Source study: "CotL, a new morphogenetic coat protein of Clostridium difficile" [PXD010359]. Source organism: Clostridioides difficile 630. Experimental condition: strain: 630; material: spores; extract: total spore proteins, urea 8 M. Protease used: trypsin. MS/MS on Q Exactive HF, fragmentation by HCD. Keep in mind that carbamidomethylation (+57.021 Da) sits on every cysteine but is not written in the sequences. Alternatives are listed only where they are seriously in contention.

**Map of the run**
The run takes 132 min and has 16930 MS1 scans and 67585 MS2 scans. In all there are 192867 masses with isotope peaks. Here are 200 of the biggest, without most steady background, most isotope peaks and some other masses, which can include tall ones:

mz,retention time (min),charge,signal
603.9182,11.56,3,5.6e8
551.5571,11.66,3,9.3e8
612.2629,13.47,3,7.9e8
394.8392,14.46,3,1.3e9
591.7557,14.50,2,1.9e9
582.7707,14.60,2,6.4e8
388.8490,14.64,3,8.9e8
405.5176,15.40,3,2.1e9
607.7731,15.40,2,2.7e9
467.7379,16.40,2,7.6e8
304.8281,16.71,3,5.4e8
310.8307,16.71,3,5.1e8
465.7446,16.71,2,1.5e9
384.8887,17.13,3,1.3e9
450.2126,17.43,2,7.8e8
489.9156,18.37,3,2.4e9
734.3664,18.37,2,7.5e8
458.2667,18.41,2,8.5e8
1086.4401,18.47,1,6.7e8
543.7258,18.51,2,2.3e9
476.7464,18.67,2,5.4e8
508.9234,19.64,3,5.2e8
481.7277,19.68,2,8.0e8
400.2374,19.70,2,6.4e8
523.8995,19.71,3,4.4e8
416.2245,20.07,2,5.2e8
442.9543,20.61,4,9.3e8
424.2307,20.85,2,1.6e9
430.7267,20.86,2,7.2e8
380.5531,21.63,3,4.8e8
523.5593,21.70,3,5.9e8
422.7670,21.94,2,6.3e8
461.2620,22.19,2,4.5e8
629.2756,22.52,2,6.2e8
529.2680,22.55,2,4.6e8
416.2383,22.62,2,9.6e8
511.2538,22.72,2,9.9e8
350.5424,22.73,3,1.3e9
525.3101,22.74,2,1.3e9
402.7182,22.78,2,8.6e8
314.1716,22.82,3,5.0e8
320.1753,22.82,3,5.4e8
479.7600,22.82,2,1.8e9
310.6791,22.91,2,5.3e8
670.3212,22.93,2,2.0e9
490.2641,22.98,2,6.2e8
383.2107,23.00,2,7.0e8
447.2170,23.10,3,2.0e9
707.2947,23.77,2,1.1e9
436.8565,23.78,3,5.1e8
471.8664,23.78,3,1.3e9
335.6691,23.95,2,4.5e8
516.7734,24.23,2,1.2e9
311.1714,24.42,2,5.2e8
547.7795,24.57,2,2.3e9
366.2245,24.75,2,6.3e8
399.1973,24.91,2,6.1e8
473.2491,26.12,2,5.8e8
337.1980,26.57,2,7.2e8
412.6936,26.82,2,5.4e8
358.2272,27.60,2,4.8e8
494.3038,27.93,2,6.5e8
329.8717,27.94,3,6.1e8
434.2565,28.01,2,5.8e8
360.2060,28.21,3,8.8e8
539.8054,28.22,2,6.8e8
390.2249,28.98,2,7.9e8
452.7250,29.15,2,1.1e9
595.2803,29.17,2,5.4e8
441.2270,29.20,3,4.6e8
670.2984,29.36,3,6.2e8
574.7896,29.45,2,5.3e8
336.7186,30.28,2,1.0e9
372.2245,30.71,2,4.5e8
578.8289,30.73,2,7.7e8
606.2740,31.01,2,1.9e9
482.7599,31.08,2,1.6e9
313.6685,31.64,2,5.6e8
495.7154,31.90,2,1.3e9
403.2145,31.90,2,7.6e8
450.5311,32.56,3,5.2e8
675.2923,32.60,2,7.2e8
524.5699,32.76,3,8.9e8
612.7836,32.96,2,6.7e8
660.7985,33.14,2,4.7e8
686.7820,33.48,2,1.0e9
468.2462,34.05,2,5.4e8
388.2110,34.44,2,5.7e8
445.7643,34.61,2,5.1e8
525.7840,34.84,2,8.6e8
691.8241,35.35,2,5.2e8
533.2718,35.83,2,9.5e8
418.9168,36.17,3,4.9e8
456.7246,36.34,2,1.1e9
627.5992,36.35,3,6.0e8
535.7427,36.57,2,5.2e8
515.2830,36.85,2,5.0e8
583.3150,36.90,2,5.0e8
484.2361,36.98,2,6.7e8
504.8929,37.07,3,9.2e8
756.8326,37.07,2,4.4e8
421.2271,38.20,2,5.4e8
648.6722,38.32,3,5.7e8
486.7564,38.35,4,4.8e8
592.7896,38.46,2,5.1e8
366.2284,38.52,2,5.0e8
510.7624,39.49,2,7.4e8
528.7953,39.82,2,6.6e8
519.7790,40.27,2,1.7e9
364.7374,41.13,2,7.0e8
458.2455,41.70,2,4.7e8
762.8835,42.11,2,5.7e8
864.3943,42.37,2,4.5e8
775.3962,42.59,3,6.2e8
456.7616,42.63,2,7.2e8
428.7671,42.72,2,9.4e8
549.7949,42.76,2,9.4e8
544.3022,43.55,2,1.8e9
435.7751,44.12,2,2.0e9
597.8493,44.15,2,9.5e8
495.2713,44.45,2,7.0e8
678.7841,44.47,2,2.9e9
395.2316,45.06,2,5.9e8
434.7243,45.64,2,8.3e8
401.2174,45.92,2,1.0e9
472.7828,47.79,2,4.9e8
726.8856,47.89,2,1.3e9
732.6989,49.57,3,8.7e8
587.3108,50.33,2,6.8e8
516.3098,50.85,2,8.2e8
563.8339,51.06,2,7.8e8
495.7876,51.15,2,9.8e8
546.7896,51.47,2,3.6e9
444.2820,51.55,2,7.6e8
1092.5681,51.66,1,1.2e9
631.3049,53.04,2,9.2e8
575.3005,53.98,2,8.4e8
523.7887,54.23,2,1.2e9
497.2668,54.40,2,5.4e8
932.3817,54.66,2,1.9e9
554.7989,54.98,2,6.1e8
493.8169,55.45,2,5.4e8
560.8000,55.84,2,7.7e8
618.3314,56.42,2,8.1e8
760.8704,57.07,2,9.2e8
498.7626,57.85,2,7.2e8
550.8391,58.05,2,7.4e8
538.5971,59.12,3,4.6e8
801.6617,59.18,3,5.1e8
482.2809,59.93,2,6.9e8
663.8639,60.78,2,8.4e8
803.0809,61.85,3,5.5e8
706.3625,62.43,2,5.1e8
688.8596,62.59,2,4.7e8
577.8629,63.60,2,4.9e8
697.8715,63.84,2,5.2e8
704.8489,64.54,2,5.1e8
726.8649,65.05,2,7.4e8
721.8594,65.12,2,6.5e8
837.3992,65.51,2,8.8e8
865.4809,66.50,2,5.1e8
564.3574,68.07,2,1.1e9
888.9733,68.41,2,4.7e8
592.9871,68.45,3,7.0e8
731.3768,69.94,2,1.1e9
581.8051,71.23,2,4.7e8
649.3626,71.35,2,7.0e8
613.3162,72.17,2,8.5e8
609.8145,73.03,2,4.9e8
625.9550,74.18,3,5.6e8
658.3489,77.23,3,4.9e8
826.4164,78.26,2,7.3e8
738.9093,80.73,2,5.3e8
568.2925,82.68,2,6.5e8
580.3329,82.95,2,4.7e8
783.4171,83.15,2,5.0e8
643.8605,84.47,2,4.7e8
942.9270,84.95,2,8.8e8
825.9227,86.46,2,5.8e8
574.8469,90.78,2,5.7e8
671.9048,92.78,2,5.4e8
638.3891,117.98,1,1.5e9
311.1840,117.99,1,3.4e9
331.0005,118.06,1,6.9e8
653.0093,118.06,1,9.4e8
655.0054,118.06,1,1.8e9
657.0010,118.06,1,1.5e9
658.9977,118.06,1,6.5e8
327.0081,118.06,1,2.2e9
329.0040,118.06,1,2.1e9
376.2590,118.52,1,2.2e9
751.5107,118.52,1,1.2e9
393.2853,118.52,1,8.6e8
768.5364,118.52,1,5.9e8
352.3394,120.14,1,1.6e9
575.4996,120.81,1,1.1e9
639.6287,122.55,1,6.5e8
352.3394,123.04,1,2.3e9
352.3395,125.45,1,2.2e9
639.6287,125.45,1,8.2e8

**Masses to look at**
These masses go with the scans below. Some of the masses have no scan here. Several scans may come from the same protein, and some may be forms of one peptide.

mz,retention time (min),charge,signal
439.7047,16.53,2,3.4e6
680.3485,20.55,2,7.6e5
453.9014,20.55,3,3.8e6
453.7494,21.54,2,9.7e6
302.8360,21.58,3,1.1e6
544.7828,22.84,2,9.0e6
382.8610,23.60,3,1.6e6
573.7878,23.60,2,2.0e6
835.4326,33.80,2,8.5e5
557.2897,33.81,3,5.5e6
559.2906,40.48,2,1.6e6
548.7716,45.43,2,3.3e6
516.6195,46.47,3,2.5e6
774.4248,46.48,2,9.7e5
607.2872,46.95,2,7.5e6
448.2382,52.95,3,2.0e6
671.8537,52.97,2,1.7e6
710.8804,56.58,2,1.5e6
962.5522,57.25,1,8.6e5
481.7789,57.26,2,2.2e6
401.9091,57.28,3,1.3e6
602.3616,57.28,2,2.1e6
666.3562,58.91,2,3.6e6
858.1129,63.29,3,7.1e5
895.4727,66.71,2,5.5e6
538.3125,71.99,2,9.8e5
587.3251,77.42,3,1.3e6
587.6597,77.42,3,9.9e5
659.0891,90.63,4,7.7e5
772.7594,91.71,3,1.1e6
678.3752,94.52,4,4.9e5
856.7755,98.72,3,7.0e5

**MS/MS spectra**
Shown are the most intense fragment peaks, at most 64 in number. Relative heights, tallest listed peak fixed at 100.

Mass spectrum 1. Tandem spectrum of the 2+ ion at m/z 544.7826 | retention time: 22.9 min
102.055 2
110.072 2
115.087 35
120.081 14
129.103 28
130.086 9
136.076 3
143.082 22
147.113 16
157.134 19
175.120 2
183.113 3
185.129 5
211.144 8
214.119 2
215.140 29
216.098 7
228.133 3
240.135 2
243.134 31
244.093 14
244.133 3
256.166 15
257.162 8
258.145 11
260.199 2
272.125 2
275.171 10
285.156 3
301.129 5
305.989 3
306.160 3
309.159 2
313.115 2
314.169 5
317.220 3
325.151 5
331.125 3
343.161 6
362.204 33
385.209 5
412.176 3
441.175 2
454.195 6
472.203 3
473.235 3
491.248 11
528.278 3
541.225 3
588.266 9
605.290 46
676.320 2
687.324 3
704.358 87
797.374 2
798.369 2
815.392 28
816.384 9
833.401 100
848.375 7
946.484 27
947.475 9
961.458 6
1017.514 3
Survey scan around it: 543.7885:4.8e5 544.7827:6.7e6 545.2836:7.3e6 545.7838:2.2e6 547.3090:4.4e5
Ranked matches:
1. AAIEVNESQK | confident, 99%
Matched peaks: 102.055 = imm. E, 115.087 = a2, 129.103 = y1-H2O, 130.086 = y1-NH3, 143.082 = b2, 147.113 = y1, 157.134 = internal AI-CO, 185.129 = internal AI, 214.119 = internal VN, 215.140 = internal IE-CO, 216.098 = internal SQ, 243.134 = internal IE, 244.093 = internal NE, 256.166 = b3, 257.162 = y2-H2O, 258.145 = y2-NH3, 275.171 = y2, 313.115 = internal NES-H2O, 314.169 = internal AIE, 325.151 = internal EVN-H2O, 331.125 = internal NES, 343.161 = internal EVN, 362.204 = y3, 385.209 = b4, 472.203 = internal EVNE, 473.235 = y4-H2O, 491.248 = y4, 588.266 = y5-NH3, 605.290 = y5, 704.358 = y6, 797.374 = b8-NH3, 815.392 = y7-H2O, 833.401 = y7, 946.484 = y8, 1017.514 = y9

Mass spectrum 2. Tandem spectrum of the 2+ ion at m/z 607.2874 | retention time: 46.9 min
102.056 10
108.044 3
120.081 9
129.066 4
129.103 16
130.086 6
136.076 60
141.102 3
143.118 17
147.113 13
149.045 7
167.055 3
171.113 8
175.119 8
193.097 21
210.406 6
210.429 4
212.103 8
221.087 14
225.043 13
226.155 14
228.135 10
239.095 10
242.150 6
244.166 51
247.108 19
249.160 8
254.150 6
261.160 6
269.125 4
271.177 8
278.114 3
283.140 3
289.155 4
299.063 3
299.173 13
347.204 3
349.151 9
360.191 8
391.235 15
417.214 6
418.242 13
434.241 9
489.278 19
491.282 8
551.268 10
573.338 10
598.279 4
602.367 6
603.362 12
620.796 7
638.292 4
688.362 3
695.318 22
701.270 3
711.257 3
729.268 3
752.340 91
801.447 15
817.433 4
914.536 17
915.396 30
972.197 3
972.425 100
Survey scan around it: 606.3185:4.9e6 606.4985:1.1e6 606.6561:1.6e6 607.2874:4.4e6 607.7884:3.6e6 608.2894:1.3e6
Ranked matches:
1. AGIGYGGSCFPK | confident, 99%
Matched peaks: 120.081 = imm. F, 129.066 = b2, 129.103 = y1-H2O, 130.086 = y1-NH3, 136.076 = imm. Y, 143.118 = internal GI-CO, 147.113 = y1, 171.113 = internal GI, 226.155 = y2-H2O, 228.135 = internal GIG, 242.150 = b3, 244.166 = y2, 271.177 = a4, 278.114 = internal GYG, 299.173 = b4, 391.235 = y3, 551.268 = y4, 598.279 = parent-H2O^2, 638.292 = y5, 695.318 = y6, 752.340 = y7, 915.396 = y8, 972.425 = y9

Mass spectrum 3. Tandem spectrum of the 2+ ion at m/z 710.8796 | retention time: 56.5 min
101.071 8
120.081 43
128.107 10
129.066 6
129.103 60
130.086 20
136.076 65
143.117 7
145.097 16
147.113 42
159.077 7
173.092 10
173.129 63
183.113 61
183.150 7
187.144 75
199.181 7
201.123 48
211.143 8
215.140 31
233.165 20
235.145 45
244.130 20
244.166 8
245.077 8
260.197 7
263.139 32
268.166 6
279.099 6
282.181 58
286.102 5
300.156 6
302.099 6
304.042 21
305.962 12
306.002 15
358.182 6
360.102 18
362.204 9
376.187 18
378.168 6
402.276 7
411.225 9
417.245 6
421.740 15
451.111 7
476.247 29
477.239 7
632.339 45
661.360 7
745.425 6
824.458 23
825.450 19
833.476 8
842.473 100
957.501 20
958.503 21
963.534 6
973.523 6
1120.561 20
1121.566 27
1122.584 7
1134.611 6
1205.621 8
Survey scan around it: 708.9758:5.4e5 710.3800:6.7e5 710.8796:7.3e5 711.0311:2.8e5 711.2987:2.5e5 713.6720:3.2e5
Ranked matches:
1. VTVYDPIGVNNTK isolated at M+1 | confident, 99%
Matched peaks: 129.103 = y1-H2O, 130.086 = y1-NH3, 136.076 = imm. Y, 147.113 = y1, 173.129 = a2, 183.113 = b2-H2O, 183.150 = internal PI-CO, 201.123 = b2, 211.143 = internal PI, 235.145 = internal VY-CO, 263.139 = internal VY, 268.166 = internal PIG, 279.099 = internal YD, 282.181 = b3-H2O, 362.204 = y3, 378.168 = internal VYD, 421.740 = y8^2, 476.247 = y4, 632.339 = y6, 745.425 = y7, 824.458 = y8-H2O, 825.450 = y8-NH3, 842.473 = y8, 957.501 = y9, 958.503 = y9 13C, 1120.561 = y10, 1121.566 = y10 13C

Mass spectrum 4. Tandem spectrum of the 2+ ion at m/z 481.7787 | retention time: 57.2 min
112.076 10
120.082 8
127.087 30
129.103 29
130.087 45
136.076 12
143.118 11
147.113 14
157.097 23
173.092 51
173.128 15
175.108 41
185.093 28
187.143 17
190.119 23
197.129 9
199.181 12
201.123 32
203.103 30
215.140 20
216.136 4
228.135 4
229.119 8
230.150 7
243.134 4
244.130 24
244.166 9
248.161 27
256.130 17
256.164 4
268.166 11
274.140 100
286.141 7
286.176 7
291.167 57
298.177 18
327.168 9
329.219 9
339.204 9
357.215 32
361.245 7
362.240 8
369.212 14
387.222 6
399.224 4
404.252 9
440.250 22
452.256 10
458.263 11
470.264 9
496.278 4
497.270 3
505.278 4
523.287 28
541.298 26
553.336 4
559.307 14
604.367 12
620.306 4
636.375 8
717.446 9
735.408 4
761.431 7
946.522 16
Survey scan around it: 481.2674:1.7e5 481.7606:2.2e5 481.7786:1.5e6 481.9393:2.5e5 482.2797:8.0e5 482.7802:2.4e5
Ranked matches:
1. KDTITIGSK | confident, 98%
Matched peaks: 129.103 = y1-H2O, 130.087 = y1-NH3, 147.113 = y1, 216.136 = a2, 244.130 = b2, 274.140 = y3-NH3, 291.167 = y3, 327.168 = b3-H2O, 387.222 = y4-NH3, 404.252 = y4, 440.250 = b4-H2O, 458.263 = b4, 541.298 = b5-H2O, 559.307 = b5

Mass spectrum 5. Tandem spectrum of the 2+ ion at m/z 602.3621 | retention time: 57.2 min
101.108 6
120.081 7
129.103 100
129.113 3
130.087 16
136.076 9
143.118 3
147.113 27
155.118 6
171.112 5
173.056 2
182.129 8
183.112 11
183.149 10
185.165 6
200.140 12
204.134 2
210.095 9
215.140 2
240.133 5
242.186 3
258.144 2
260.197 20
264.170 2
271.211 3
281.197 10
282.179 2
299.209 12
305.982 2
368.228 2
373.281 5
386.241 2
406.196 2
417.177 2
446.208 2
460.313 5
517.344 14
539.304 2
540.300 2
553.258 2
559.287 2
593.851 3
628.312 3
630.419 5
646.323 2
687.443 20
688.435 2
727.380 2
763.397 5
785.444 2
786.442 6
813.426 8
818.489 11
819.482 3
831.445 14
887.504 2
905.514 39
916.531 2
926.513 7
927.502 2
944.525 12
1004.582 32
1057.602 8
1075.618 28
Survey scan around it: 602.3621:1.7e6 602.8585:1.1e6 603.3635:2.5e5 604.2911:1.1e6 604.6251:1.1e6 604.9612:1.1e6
Ranked matches:
1. KAVSMGIGSILK | confident, 99%
Matched peaks: 101.108 = a1, 129.103 = y1-H2O, 130.087 = y1-NH3, 143.118 = internal AV-CO, 147.113 = y1, 171.112 = internal AV, 182.129 = b2-H2O, 183.112 = b2-NH3, 200.140 = b2, 240.133 = internal AVS-H2O, 242.186 = y2-H2O, 258.144 = internal AVS, 260.197 = y2, 271.211 = a3, 281.197 = b3-H2O, 282.179 = b3-NH3, 299.209 = b3, 368.228 = b4-H2O, 373.281 = y3, 386.241 = b4, 460.313 = y4, 593.851 = parent-NH3^2, 630.419 = y6, 687.443 = y7, 727.380 = b8-NH3, 813.426 = b9-H2O, 818.489 = y8, 831.445 = b9, 887.504 = y9-H2O, 905.514 = y9, 916.531 = a10, 926.513 = b10-H2O, 927.502 = b10-NH3, 944.525 = b10, 1004.582 = y10, 1057.602 = b11, 1075.618 = y11

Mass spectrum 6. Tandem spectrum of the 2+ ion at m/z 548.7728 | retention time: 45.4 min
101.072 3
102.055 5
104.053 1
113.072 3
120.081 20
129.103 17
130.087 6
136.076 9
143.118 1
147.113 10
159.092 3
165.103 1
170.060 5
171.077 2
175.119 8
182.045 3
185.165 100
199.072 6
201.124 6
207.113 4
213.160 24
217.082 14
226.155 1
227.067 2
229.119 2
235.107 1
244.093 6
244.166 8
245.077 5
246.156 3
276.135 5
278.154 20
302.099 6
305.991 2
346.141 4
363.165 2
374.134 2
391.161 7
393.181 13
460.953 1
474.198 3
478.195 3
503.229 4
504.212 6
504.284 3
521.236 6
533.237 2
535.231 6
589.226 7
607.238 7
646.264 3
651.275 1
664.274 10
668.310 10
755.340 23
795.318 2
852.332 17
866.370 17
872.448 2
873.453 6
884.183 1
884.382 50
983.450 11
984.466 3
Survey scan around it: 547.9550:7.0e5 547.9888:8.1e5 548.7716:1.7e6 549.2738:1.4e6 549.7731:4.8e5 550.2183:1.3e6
Ranked matches:
1. LVESFQDMK | confident, 99%
Matched peaks: 101.072 = imm. Q, 102.055 = imm. E, 104.053 = imm. M, 120.081 = imm. F, 129.103 = y1-H2O, 130.087 = y1-NH3, 147.113 = y1, 185.165 = a2, 199.072 = internal ES-H2O, 201.124 = internal VE-CO, 207.113 = internal SF-CO, 213.160 = b2, 217.082 = internal ES, 229.119 = internal VE, 235.107 = internal SF, 244.093 = internal QD, 276.135 = internal FQ, 278.154 = y2, 363.165 = internal SFQ, 391.161 = internal FQD, 393.181 = y3, 478.195 = internal SFQD, 503.229 = y4-H2O, 504.212 = y4-NH3, 521.236 = y4, 651.275 = y5-NH3, 668.310 = y5, 755.340 = y6, 866.370 = y7-H2O, 884.382 = y7, 983.450 = y8

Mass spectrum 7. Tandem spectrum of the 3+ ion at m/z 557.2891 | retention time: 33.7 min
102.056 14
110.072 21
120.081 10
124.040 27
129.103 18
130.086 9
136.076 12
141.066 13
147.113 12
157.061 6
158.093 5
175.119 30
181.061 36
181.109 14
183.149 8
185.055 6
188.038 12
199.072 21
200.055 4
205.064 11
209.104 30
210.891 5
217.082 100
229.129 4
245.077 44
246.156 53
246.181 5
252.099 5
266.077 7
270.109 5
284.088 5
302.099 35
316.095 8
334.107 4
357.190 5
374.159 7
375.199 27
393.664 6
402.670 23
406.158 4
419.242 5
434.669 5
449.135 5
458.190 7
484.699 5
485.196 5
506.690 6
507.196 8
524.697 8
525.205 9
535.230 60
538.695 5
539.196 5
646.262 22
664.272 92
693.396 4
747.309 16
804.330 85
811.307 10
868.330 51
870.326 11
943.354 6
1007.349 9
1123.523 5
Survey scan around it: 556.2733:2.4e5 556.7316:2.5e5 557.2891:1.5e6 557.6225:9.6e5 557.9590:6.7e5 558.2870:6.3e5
Ranked matches:
1. HAPIKDADEAYNVVK | fairly confident, 90%
Matched peaks: 102.056 = imm. E, 110.072 = imm. H, 129.103 = y1-H2O, 130.086 = y1-NH3, 136.076 = imm. Y, 147.113 = y1, 181.109 = a2, 209.104 = b2, 246.181 = y2, 419.242 = b4, 693.396 = y6, 1123.523 = y10

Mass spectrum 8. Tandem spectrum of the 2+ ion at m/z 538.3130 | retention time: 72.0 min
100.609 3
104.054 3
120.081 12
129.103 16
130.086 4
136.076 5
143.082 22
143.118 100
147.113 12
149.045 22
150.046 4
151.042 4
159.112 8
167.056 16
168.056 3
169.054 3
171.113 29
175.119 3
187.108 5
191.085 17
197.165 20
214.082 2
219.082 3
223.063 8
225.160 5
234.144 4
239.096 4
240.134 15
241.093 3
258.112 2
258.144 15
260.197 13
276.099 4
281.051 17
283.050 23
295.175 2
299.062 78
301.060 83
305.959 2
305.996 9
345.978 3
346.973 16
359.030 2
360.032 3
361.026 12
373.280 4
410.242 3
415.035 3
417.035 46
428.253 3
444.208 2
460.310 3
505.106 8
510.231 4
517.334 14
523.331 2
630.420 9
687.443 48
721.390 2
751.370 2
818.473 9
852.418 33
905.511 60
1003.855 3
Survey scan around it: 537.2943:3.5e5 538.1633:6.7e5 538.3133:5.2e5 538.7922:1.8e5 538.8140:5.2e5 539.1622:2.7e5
Against scan 5, the neutral mass is about 128.10 Da lighter. Shared peaks include scan 5's y1, y2, y3, y4, y6, y7, y8 and y9. Moved by the same mass: scan 5's b3 to 171.113 (b2 here), b4 to 258.144 (b3 here).
Ranked matches:
1. AVSMGIGSILK | confident, 99%
Matched peaks: 104.054 = imm. M, 129.103 = y1-H2O, 130.086 = y1-NH3, 143.118 = a2, 147.113 = y1, 171.113 = b2, 240.134 = b3-H2O, 258.144 = b3, 260.197 = y2, 276.099 = internal SMG, 373.280 = y3, 460.310 = y4, 517.334 = y5, 630.420 = y6, 687.443 = y7, 818.473 = y8, 905.511 = y9

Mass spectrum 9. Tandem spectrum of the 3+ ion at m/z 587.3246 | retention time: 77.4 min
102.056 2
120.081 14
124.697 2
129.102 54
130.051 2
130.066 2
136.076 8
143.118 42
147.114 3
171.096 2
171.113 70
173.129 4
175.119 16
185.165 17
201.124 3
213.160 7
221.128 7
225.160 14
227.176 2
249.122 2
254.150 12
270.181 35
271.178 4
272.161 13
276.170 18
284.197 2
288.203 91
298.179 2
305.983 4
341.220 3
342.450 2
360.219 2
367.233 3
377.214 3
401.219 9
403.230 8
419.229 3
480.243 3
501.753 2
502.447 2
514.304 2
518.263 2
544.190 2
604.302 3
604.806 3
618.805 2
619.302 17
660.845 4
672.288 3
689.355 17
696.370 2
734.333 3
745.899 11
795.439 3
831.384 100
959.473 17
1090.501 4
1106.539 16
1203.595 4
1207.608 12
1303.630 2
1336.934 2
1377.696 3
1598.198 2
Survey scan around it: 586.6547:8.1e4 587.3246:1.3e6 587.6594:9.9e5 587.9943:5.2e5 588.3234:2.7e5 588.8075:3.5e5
Ranked matches:
1. VAVLGLTFKPDTDDIR | confident, 99%
Matched peaks: 120.081 = imm. F, 143.118 = a2, 171.113 = b2, 175.119 = y1, 185.165 = internal VL-CO, 213.160 = internal VL, 221.128 = internal TF-CO, 249.122 = internal TF, 254.150 = internal GLT-H2O, 270.181 = b3, 271.178 = y2-NH3, 272.161 = internal GLT, 276.170 = internal FK, 284.197 = internal AVL, 288.203 = y2, 341.220 = internal AVLG, 403.230 = y3, 419.229 = internal GLTF, 480.243 = y8^2, 518.263 = y4, 544.190 = internal PDTDD, 604.302 = y10^2, 604.806 = y10^2 13C, 619.302 = y5, 660.845 = y11^2, 689.355 = y12^2, 734.333 = y6, 745.899 = y13^2, 795.439 = y14^2, 831.384 = y7, 959.473 = y8, 1106.539 = y9, 1207.608 = y10, 1377.696 = y12

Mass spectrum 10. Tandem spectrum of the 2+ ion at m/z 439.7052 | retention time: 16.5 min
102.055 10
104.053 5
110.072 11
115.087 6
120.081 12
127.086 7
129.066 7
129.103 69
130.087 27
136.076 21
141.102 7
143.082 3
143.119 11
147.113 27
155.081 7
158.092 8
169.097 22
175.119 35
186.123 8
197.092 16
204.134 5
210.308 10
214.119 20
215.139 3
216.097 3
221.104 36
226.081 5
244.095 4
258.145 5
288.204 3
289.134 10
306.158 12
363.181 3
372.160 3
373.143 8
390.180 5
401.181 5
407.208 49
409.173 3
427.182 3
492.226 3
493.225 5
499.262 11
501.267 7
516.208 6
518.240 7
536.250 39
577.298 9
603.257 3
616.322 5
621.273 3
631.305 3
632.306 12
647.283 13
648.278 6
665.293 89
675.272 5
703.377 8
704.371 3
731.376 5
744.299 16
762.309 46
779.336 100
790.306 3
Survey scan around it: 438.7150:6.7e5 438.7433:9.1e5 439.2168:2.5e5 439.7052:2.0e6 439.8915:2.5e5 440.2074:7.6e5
Ranked matches:
1. VNEETMR | confident, 99%
Matched peaks: 102.055 = imm. E, 104.053 = imm. M, 158.092 = y1-NH3, 175.119 = y1, 186.123 = a2, 197.092 = b2-NH3, 214.119 = b2, 216.097 = internal NE-CO, 226.081 = internal NE-H2O, 244.095 = internal NE, 289.134 = y2-NH3, 306.158 = y2, 390.180 = y3-NH3, 407.208 = y3, 518.240 = y4-H2O, 536.250 = y4, 647.283 = y5-H2O, 665.293 = y5, 762.309 = y6-NH3, 779.336 = y6

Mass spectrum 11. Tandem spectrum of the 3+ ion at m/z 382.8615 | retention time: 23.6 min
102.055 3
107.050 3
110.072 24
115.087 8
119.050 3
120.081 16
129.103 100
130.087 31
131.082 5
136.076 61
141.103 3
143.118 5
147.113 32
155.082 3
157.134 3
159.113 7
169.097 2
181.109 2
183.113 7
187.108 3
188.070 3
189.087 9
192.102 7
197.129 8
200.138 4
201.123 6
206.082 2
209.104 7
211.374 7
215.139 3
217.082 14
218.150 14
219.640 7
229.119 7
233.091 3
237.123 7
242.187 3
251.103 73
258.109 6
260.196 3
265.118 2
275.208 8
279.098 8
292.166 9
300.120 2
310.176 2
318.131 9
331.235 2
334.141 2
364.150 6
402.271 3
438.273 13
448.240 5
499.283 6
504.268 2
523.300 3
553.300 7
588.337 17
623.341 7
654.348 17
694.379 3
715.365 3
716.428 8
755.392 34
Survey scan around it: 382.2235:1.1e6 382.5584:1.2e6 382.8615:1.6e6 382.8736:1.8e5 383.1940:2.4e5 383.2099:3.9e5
Ranked matches:
1. IDYTTDYKK | confident, 99%
Matched peaks: 129.103 = y1-H2O, 130.087 = y1-NH3, 136.076 = imm. Y, 147.113 = y1, 201.123 = a2, 219.640 = y3^2, 229.119 = b2, 275.208 = y2, 300.120 = internal TTD-H2O, 318.131 = internal TTD, 438.273 = y3, 553.300 = y4, 654.348 = y5, 755.392 = y6

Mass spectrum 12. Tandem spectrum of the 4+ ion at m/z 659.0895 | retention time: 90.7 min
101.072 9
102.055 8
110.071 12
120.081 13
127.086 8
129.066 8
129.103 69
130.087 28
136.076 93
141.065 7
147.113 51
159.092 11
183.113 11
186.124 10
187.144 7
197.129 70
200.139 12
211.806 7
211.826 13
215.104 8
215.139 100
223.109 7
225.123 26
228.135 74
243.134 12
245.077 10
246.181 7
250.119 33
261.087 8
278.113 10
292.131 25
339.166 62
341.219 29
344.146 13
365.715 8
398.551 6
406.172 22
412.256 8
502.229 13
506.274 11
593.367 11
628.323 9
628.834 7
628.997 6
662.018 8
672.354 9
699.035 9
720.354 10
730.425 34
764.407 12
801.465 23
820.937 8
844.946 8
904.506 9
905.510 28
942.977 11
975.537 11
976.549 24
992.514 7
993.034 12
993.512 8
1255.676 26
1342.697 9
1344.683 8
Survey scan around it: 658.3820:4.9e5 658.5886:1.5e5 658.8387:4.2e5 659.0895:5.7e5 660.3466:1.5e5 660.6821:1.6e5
Ranked matches:
1. ELNYQVDELGKSPEEVAHSFLVK isolated at M+2 | confident, 99%
Matched peaks: 101.072 = imm. Q, 102.055 = a1, 110.071 = imm. H, 120.081 = imm. F, 129.103 = y1-H2O, 130.087 = y1-NH3, 136.076 = imm. Y, 147.113 = y1, 186.124 = internal GK, 200.139 = internal LN-CO, 215.104 = internal VD, 215.139 = a2, 225.123 = b2-H2O, 228.135 = internal LN, 243.134 = b2, 245.077 = internal DE, 246.181 = y2, 250.119 = internal NY-CO, 278.113 = internal NY, 292.131 = internal YQ, 339.166 = b3-H2O, 344.146 = internal VDE, 365.715 = y6^2, 406.172 = internal NYQ, 502.229 = b4-H2O, 593.367 = y5, 628.997 = y17^3, 662.018 = y18^3, 730.425 = y6, 764.407 = y14^2, 801.465 = y7, 942.977 = y17^2, 992.514 = y18^2, 1255.676 = y11, 1342.697 = y12

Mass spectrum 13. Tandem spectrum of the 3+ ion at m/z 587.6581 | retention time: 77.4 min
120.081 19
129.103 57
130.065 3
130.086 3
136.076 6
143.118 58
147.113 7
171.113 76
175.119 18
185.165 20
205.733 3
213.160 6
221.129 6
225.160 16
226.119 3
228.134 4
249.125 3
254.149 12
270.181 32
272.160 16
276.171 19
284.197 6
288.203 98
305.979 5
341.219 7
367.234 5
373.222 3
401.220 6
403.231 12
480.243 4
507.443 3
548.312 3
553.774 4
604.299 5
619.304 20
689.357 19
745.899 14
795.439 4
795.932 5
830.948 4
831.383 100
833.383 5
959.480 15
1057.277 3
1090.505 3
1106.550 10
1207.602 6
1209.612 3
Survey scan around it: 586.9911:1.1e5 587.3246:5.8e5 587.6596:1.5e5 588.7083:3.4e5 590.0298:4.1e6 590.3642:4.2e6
Ranked matches:
1. VAVLGLTFKPDTDDIR isolated at M+1 | confident, 99%
Matched peaks: 120.081 = imm. F, 143.118 = a2, 171.113 = b2, 175.119 = y1, 185.165 = internal VL-CO, 213.160 = internal VL, 221.129 = internal TF-CO, 249.125 = internal TF, 254.149 = internal GLT-H2O, 270.181 = b3, 272.160 = internal GLT, 276.171 = internal FK, 284.197 = internal AVL, 288.203 = y2, 341.219 = internal AVLG, 373.222 = internal FKP, 403.231 = y3, 480.243 = y8^2, 553.774 = y9^2, 604.299 = y10^2, 619.304 = y5, 689.357 = y12^2, 745.899 = y13^2, 795.439 = y14^2, 830.948 = y15^2, 831.383 = y7, 959.480 = y8, 1106.550 = y9, 1207.602 = y10

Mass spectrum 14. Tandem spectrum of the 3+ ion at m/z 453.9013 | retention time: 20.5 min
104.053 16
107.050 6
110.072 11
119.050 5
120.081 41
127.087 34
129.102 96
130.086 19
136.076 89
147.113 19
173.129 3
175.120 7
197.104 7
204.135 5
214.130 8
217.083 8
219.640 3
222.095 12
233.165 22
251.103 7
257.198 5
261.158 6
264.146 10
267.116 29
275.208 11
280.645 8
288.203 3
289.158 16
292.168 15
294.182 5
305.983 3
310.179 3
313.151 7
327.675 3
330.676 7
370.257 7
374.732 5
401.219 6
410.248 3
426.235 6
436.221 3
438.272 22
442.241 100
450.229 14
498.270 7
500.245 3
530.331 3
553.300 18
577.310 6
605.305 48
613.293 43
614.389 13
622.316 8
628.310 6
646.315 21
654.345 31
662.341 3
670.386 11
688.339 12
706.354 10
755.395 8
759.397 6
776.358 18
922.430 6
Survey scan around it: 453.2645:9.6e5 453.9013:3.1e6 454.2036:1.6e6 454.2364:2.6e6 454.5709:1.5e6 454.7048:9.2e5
Compared with scan 11, the neutral mass is about 213.12 Da heavier. The peaks in common include that scan's y1, y2, y3, y3^2, y4, y5 and y6. Shifted by that mass: scan 11's b2 to 442.241 (b4 here).
Ranked matches:
1. GRIDYTTDYKK | confident, 99%
Matched peaks: 129.102 = y1-H2O, 130.086 = y1-NH3, 136.076 = imm. Y, 147.113 = y1, 197.104 = b2-NH3, 214.130 = b2, 217.083 = internal TD, 219.640 = y3^2, 257.198 = y2-H2O, 275.208 = y2, 292.168 = internal YK, 327.675 = y5^2, 438.272 = y3, 442.241 = b4, 553.300 = y4, 577.310 = a5, 605.305 = b5, 654.345 = y5, 688.339 = b6-H2O, 706.354 = b6, 755.395 = y6, 922.430 = b8

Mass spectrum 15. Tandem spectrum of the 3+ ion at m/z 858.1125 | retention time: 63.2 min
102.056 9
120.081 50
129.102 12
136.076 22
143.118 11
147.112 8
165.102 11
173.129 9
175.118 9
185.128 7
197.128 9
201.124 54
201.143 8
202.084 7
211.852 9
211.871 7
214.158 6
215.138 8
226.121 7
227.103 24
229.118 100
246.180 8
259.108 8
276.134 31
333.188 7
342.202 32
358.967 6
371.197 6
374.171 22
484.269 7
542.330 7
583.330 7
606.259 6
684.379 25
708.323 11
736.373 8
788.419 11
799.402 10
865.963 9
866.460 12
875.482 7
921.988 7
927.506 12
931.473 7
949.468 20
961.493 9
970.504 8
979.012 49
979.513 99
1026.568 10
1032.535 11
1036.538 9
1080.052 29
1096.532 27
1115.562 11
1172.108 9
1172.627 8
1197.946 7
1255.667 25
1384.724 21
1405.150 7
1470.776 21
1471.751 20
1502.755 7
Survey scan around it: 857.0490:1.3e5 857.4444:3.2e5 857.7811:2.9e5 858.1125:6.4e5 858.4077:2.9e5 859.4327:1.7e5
Ranked matches:
1. VELASNPEFLSQ(+0.98)GTAVKDTLHASR isolated at M+1 | leaning, 70%
2. VELASN(+0.98)PEFLSQGTAVKDTLHASR isolated at M+1 | doubtful, 15%
Matched peaks for the leading candidate: 102.056 = imm. E, 120.081 = imm. F, 175.118 = y1, 185.128 = internal LA, 197.128 = internal TL-H2O, 201.124 = a2, 202.084 = internal SN, 215.138 = internal TL, 227.103 = internal PE, 229.118 = b2, 333.188 = y3, 342.202 = b3, 374.171 = internal PEF, 583.330 = y5, 684.379 = y6, 736.373 = y14^2, 799.402 = y7, 866.460 = y16^2, 921.988 = y17-H2O^2, 927.506 = y8, 970.504 = y18-H2O^2, 979.513 = y18^2, 1026.568 = y9, 1036.538 = y19^2, 1080.052 = y20^2, 1115.562 = y21^2, 1172.108 = y22^2, 1255.667 = y12, 1384.724 = y13, 1471.751 = y14

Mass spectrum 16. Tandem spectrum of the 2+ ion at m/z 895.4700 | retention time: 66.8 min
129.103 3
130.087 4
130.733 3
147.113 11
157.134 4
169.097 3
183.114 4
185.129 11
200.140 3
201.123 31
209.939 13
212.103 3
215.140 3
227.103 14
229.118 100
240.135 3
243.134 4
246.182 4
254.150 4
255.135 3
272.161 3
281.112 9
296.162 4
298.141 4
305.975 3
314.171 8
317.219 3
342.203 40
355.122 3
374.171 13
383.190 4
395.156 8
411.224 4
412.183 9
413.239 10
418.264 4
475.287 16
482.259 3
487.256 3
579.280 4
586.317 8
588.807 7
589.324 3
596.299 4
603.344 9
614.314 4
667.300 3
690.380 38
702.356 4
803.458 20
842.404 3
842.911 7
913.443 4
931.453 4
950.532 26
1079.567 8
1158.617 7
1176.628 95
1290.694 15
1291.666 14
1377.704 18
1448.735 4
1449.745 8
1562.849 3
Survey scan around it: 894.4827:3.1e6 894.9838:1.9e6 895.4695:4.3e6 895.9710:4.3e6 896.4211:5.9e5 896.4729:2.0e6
Ranked matches:
1. VELASNPEFLSQGTAVK | confident, 99%
Matched peaks: 129.103 = y1-H2O, 130.087 = y1-NH3, 147.113 = y1, 157.134 = internal LA-CO, 185.129 = internal LA, 201.123 = a2, 212.103 = internal NP, 215.140 = internal EL-CO, 227.103 = internal PE, 229.118 = b2, 243.134 = internal EL, 246.182 = y2, 254.150 = internal LAS-H2O, 272.161 = internal LAS, 296.162 = internal ELA-H2O, 314.171 = internal ELA, 317.219 = y3, 342.203 = b3, 374.171 = internal PEF, 413.239 = b4, 418.264 = y4, 475.287 = y5, 482.259 = b5-H2O, 487.256 = internal PEFL, 586.317 = y6-NH3, 588.807 = y11^2, 596.299 = b6-H2O, 603.344 = y6, 614.314 = b6, 690.380 = y7, 803.458 = y8, 950.532 = y9, 1079.567 = y10, 1158.617 = y11-H2O, 1176.628 = y11, 1377.704 = y13, 1448.735 = y14

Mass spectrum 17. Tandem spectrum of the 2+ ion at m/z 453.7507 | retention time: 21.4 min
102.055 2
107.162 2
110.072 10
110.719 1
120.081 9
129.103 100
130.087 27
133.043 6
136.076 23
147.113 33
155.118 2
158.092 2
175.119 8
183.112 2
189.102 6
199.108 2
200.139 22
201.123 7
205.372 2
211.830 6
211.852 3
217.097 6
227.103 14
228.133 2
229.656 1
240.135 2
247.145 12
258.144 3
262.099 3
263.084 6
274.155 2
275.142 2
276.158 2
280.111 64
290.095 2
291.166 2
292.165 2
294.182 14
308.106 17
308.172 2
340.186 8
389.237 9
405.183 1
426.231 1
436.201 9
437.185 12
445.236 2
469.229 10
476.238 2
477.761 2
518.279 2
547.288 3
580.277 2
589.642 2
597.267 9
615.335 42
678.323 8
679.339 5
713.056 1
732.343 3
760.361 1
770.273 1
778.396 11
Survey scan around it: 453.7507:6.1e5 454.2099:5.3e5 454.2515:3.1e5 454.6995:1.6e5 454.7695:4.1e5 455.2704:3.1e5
Ranked matches:
1. KYPELEK | confident, 99%
Matched peaks: 102.055 = imm. E, 129.103 = y1-H2O, 130.087 = y1-NH3, 136.076 = imm. Y, 147.113 = y1, 258.144 = y2-H2O, 274.155 = b2-H2O, 275.142 = b2-NH3, 276.158 = y2, 292.165 = b2, 308.172 = y5^2, 340.186 = internal PEL, 389.237 = y3, 445.236 = parent-NH3^2, 469.229 = internal PELE, 518.279 = y4, 615.335 = y5, 778.396 = y6

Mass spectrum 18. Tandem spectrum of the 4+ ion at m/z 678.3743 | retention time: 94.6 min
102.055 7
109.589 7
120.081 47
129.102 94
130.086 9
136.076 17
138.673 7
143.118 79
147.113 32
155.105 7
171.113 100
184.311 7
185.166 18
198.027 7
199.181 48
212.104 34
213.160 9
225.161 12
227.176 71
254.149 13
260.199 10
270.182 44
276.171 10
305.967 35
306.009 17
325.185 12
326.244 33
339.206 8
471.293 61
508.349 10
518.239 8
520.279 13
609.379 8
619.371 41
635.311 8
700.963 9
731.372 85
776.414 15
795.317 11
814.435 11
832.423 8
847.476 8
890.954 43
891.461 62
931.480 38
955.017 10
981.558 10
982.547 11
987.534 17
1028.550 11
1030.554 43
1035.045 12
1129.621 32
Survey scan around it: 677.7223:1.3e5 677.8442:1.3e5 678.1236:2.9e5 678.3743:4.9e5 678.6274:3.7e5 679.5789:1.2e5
Ranked matches:
1. VAVLGLTFKPDTDDIREAPSIPNIK isolated at M+1 | fairly confident, 90%
Matched peaks: 102.055 = imm. E, 120.081 = imm. F, 129.102 = y1-H2O, 130.086 = y1-NH3, 143.118 = a2, 147.113 = y1, 171.113 = b2, 260.199 = y2, 270.182 = b3, 325.185 = internal IPN, 471.293 = y4, 619.371 = y11^2, 776.414 = y21^3, 890.954 = y16^2, 891.461 = y16^2 13C, 955.017 = y17^2, 1028.550 = y18^2

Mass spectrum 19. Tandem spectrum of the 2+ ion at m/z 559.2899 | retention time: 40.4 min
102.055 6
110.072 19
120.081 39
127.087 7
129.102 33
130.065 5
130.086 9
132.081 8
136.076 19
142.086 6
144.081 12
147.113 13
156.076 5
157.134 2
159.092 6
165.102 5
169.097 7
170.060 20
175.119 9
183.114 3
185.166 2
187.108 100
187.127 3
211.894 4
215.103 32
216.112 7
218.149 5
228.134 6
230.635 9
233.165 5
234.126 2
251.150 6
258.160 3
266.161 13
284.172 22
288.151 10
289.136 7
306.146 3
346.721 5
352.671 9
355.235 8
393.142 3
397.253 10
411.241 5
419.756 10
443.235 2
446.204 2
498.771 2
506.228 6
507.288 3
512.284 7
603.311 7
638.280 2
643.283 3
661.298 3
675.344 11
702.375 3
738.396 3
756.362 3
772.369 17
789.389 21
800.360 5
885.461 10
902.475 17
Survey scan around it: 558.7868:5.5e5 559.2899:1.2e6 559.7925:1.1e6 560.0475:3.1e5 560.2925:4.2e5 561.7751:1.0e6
Ranked matches:
1. DVLNYDIHK isolated at M+1 | confident, 99%
Matched peaks: 110.072 = imm. H, 129.102 = y1-H2O, 130.086 = y1-NH3, 136.076 = imm. Y, 147.113 = y1, 187.108 = a2, 215.103 = b2, 228.134 = internal LN, 251.150 = internal IH, 266.161 = y2-H2O, 284.172 = y2, 393.142 = internal NYD, 397.253 = y3, 506.228 = internal LNYD, 512.284 = y4, 675.344 = y5, 772.369 = y6-NH3, 789.389 = y6, 902.475 = y7

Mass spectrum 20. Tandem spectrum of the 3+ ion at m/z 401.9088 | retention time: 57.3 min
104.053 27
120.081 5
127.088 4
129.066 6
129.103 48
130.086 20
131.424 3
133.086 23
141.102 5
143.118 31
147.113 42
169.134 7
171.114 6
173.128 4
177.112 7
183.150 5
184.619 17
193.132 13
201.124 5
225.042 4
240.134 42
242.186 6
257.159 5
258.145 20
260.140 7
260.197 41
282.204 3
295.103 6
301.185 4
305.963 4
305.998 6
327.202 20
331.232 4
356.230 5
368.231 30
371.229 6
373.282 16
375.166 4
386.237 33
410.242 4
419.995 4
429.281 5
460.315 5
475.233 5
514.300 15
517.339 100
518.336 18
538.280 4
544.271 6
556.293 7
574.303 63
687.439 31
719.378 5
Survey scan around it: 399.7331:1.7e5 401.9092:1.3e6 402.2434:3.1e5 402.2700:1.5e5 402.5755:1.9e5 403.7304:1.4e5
Same neutral mass as scan 5, in a different charge state and at about the same time. Recurring here: scan 5's b4, y1, y2, y3, y4 and y7.
Ranked matches:
1. KAVSMGIGSILK | confident, 99%
Matched peaks: 104.053 = imm. M, 129.103 = y1-H2O, 130.086 = y1-NH3, 141.102 = b3-H2O^2, 143.118 = internal AV-CO, 147.113 = y1, 171.114 = internal AV, 173.128 = internal SI-CO, 184.619 = b4-H2O^2, 201.124 = internal SI, 240.134 = internal AVS-H2O, 242.186 = y2-H2O, 258.145 = internal AVS, 260.197 = y2, 368.231 = b4-H2O, 371.229 = internal IGSI, 373.282 = y3, 386.237 = b4, 460.315 = y4, 517.339 = y5, 556.293 = b6-H2O, 574.303 = b6, 687.439 = y7

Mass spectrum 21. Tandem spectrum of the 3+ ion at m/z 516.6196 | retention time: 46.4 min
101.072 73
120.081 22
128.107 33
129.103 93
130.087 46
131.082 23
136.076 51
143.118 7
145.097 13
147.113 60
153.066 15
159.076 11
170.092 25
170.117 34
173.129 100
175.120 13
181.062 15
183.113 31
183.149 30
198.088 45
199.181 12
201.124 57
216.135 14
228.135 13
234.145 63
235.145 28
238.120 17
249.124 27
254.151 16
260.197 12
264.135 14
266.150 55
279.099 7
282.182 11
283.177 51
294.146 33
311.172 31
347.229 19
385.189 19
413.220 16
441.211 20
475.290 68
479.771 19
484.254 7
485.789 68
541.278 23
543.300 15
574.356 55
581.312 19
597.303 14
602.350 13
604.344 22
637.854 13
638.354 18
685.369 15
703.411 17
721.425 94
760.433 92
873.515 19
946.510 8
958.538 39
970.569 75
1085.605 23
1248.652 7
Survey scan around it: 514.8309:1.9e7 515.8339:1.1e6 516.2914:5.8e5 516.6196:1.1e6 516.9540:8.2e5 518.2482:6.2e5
Ranked matches:
1. VTVYDPIGVNNTKK | confident, 99%
Matched peaks: 129.103 = y1-H2O, 130.087 = y1-NH3, 136.076 = imm. Y, 147.113 = y1, 173.129 = a2, 183.113 = b2-H2O, 201.124 = b2, 282.182 = b3-H2O, 485.789 = y9^2, 543.300 = y10^2, 604.344 = y5, 703.411 = y6, 760.433 = y7, 873.515 = y8, 970.569 = y9, 1085.605 = y10, 1248.652 = y11

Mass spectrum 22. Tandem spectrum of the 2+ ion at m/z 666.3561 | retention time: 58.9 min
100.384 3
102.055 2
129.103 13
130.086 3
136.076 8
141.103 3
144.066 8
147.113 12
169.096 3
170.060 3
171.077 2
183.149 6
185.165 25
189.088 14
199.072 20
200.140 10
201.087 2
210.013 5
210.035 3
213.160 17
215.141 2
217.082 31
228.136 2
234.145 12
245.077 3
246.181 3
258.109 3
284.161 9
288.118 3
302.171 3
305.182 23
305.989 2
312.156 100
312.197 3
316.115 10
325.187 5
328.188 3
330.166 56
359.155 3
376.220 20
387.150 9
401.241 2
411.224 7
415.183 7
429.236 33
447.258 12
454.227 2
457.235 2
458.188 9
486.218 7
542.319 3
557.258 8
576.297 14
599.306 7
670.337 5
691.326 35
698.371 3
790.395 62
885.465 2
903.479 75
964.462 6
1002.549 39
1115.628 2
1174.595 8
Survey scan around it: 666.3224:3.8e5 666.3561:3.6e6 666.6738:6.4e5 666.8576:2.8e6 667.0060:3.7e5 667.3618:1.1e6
Ranked matches:
1. DTIVIVDEAAASK | confident, 99%
Matched peaks: 102.055 = imm. E, 129.103 = y1-H2O, 130.086 = y1-NH3, 147.113 = y1, 185.165 = internal IV-CO, 189.088 = a2, 199.072 = b2-H2O, 201.087 = internal EA, 213.160 = internal IV, 215.141 = internal TI, 217.082 = b2, 234.145 = y2, 245.077 = internal DE, 302.171 = a3, 305.182 = y3, 312.156 = b3-H2O, 316.115 = internal DEA, 328.188 = internal IVD, 330.166 = b3, 376.220 = y4, 387.150 = internal DEAA, 401.241 = a4, 411.224 = b4-H2O, 415.183 = internal VDEA, 429.236 = b4, 447.258 = y5, 542.319 = b5, 576.297 = y6, 691.326 = y7, 790.395 = y8, 885.465 = b8, 903.479 = y9, 1002.549 = y10, 1115.628 = y11

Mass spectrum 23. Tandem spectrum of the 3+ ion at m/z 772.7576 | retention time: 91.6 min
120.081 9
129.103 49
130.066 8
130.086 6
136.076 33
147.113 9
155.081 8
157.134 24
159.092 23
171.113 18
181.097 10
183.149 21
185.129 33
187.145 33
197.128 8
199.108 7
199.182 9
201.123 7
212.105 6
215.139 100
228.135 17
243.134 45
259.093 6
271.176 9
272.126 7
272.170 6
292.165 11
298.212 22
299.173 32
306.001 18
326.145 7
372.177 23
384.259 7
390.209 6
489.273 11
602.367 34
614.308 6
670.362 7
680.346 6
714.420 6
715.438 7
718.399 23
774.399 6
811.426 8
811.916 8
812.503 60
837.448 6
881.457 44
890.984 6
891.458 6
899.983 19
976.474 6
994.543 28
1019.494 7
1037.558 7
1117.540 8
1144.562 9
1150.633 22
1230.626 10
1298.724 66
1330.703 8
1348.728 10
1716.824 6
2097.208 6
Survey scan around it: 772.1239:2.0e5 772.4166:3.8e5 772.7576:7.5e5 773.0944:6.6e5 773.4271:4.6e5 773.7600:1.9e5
Ranked matches:
1. EILEEIYKPFNQPIIVTNR | fairly confident, 90%
Matched peaks: 120.081 = imm. F, 136.076 = imm. Y, 215.139 = a2, 243.134 = b2, 372.177 = internal LEE, 390.209 = y3, 489.273 = y4, 602.367 = y5, 614.308 = b5, 680.346 = b11-NH3^2, 715.438 = y6, 812.503 = y7, 1037.558 = y17^2, 1298.724 = y11

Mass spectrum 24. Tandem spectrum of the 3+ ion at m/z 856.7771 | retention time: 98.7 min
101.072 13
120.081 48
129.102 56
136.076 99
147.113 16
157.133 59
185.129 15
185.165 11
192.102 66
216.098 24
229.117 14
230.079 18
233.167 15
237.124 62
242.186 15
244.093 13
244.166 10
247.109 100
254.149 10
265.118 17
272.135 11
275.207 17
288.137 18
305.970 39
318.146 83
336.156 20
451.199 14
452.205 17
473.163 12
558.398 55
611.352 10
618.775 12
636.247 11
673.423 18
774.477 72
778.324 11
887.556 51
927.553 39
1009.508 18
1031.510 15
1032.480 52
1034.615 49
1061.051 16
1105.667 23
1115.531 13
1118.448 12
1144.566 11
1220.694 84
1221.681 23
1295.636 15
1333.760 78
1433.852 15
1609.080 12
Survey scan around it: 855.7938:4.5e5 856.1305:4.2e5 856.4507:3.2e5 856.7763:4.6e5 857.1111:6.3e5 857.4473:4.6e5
Ranked matches:
1. YTALDNNESQVIDAFLTDGLIKK | confident, 99%
Matched peaks: 101.072 = imm. Q, 120.081 = imm. F, 129.102 = y1-H2O, 136.076 = imm. Y, 147.113 = y1, 157.133 = internal AL-CO, 185.129 = internal AL, 216.098 = internal SQ, 229.117 = internal LD, 230.079 = internal DN, 237.124 = a2, 242.186 = internal IK, 244.093 = internal NE, 247.109 = b2-H2O, 265.118 = b2, 275.207 = y2, 318.146 = b3-H2O, 336.156 = b3, 473.163 = internal DNNE, 558.398 = y5, 673.423 = y6, 774.477 = y7, 887.556 = y8, 1034.615 = y9, 1105.667 = y10, 1220.694 = y11, 1333.760 = y12

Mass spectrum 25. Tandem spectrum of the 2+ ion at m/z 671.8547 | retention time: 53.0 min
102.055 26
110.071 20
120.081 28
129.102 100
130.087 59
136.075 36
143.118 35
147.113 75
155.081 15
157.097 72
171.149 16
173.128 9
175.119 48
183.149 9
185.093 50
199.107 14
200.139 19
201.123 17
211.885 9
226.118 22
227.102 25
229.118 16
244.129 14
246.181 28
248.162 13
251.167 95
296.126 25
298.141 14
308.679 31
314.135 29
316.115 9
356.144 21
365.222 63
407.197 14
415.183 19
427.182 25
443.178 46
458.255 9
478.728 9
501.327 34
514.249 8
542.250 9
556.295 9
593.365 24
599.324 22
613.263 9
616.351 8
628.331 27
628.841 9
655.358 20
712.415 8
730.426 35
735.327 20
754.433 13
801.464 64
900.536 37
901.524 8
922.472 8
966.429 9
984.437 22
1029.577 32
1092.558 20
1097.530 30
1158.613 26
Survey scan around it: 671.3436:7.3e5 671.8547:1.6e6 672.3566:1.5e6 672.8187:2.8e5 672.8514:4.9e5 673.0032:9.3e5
Ranked matches:
1. SPEEVAHSFLVK | confident, 99%
Matched peaks: 102.055 = imm. E, 110.071 = imm. H, 120.081 = imm. F, 129.102 = y1-H2O, 130.087 = y1-NH3, 147.113 = y1, 157.097 = a2, 185.093 = b2, 199.107 = internal PE-CO, 201.123 = internal EV-CO, 227.102 = internal PE, 229.118 = internal EV, 246.181 = y2, 296.126 = b3-H2O, 314.135 = b3, 356.144 = internal PEE, 415.183 = a4, 443.178 = b4, 514.249 = a5, 542.250 = b5, 593.365 = y5, 628.331 = y11^2, 712.415 = y6-H2O, 730.426 = y6, 801.464 = y7, 900.536 = y8, 966.429 = b9-H2O, 984.437 = b9, 1029.577 = y9, 1097.530 = b10, 1158.613 = y10

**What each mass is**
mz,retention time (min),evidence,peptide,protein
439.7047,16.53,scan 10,VNEETMR,opuCC
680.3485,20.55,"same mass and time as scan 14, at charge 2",GRIDYTTDYKK,rkpK
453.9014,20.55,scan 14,GRIDYTTDYKK,rkpK
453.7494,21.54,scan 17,KYPELEK,opuCC
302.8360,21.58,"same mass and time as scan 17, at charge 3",KYPELEK,opuCC
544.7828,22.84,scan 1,AAIEVNESQK,rkpK
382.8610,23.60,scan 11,IDYTTDYKK,rkpK
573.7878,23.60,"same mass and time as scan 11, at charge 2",IDYTTDYKK,rkpK
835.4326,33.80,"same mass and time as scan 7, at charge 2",HAPIKDADEAYNVVK,opuCC
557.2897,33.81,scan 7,HAPIKDADEAYNVVK,opuCC
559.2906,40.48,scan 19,DVLNYDIHK isolated at M+1,rkpK
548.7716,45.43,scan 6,LVESFQDMK,rkpK
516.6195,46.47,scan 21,VTVYDPIGVNNTKK,rkpK
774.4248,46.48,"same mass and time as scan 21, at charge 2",VTVYDPIGVNNTKK,rkpK
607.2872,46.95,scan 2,AGIGYGGSCFPK,rkpK
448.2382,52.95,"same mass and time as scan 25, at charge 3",SPEEVAHSFLVK,opuCC
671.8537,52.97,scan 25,SPEEVAHSFLVK,opuCC
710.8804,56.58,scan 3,VTVYDPIGVNNTK isolated at M+1,rkpK
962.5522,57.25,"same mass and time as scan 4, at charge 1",KDTITIGSK,opuCC
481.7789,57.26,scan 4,KDTITIGSK,opuCC
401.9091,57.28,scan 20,KAVSMGIGSILK,nagB
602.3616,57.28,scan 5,KAVSMGIGSILK,nagB
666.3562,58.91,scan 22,DTIVIVDEAAASK,nagB
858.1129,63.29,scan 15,VELASNPEFLSQ(+0.98)GTAVKDTLHASR isolated at M+1 (uncertain),rkpK
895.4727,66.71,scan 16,VELASNPEFLSQGTAVK,rkpK
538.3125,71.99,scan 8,AVSMGIGSILK,nagB
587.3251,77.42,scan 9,VAVLGLTFKPDTDDIR,rkpK
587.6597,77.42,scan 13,VAVLGLTFKPDTDDIR isolated at M+1,rkpK
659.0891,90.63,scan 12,ELNYQVDELGKSPEEVAHSFLVK isolated at M+2,opuCC
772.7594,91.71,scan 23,EILEEIYKPFNQPIIVTNR,rkpK
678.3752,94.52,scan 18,VAVLGLTFKPDTDDIREAPSIPNIK isolated at M+1,rkpK
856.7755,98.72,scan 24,YTALDNNESQVIDAFLTDGLIKK,opuCC

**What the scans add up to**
- Scans 1, 2, 3, 6, 9, 11, 13, 14, 15, 16, 18, 19, 21 and 23: 13 peptides of UDP-glucose 6-dehydrogenase (rkpK, Q183L0). These scans cover residues 63-73, 145-168, 180-198, 253-264, 285-294, 304-337, 346-359 and 389-397 of its 431 residues.
- Scans 4, 7, 10, 12, 17, 24 and 25: 7 peptides of ABC-type transport system, glycine betaine/carnitine/choline permease (opuCC, Q18A95). These scans cover residues 248-256, 318-332, 418-440, 469-475 and 484-513 of its 517 residues.
- Scans 5, 8, 20 and 22: 3 peptides of Glucosamine-6-phosphate deaminase (nagB, Q18AL0). These scans cover residues 178-189 and 228-240 of its 249 residues.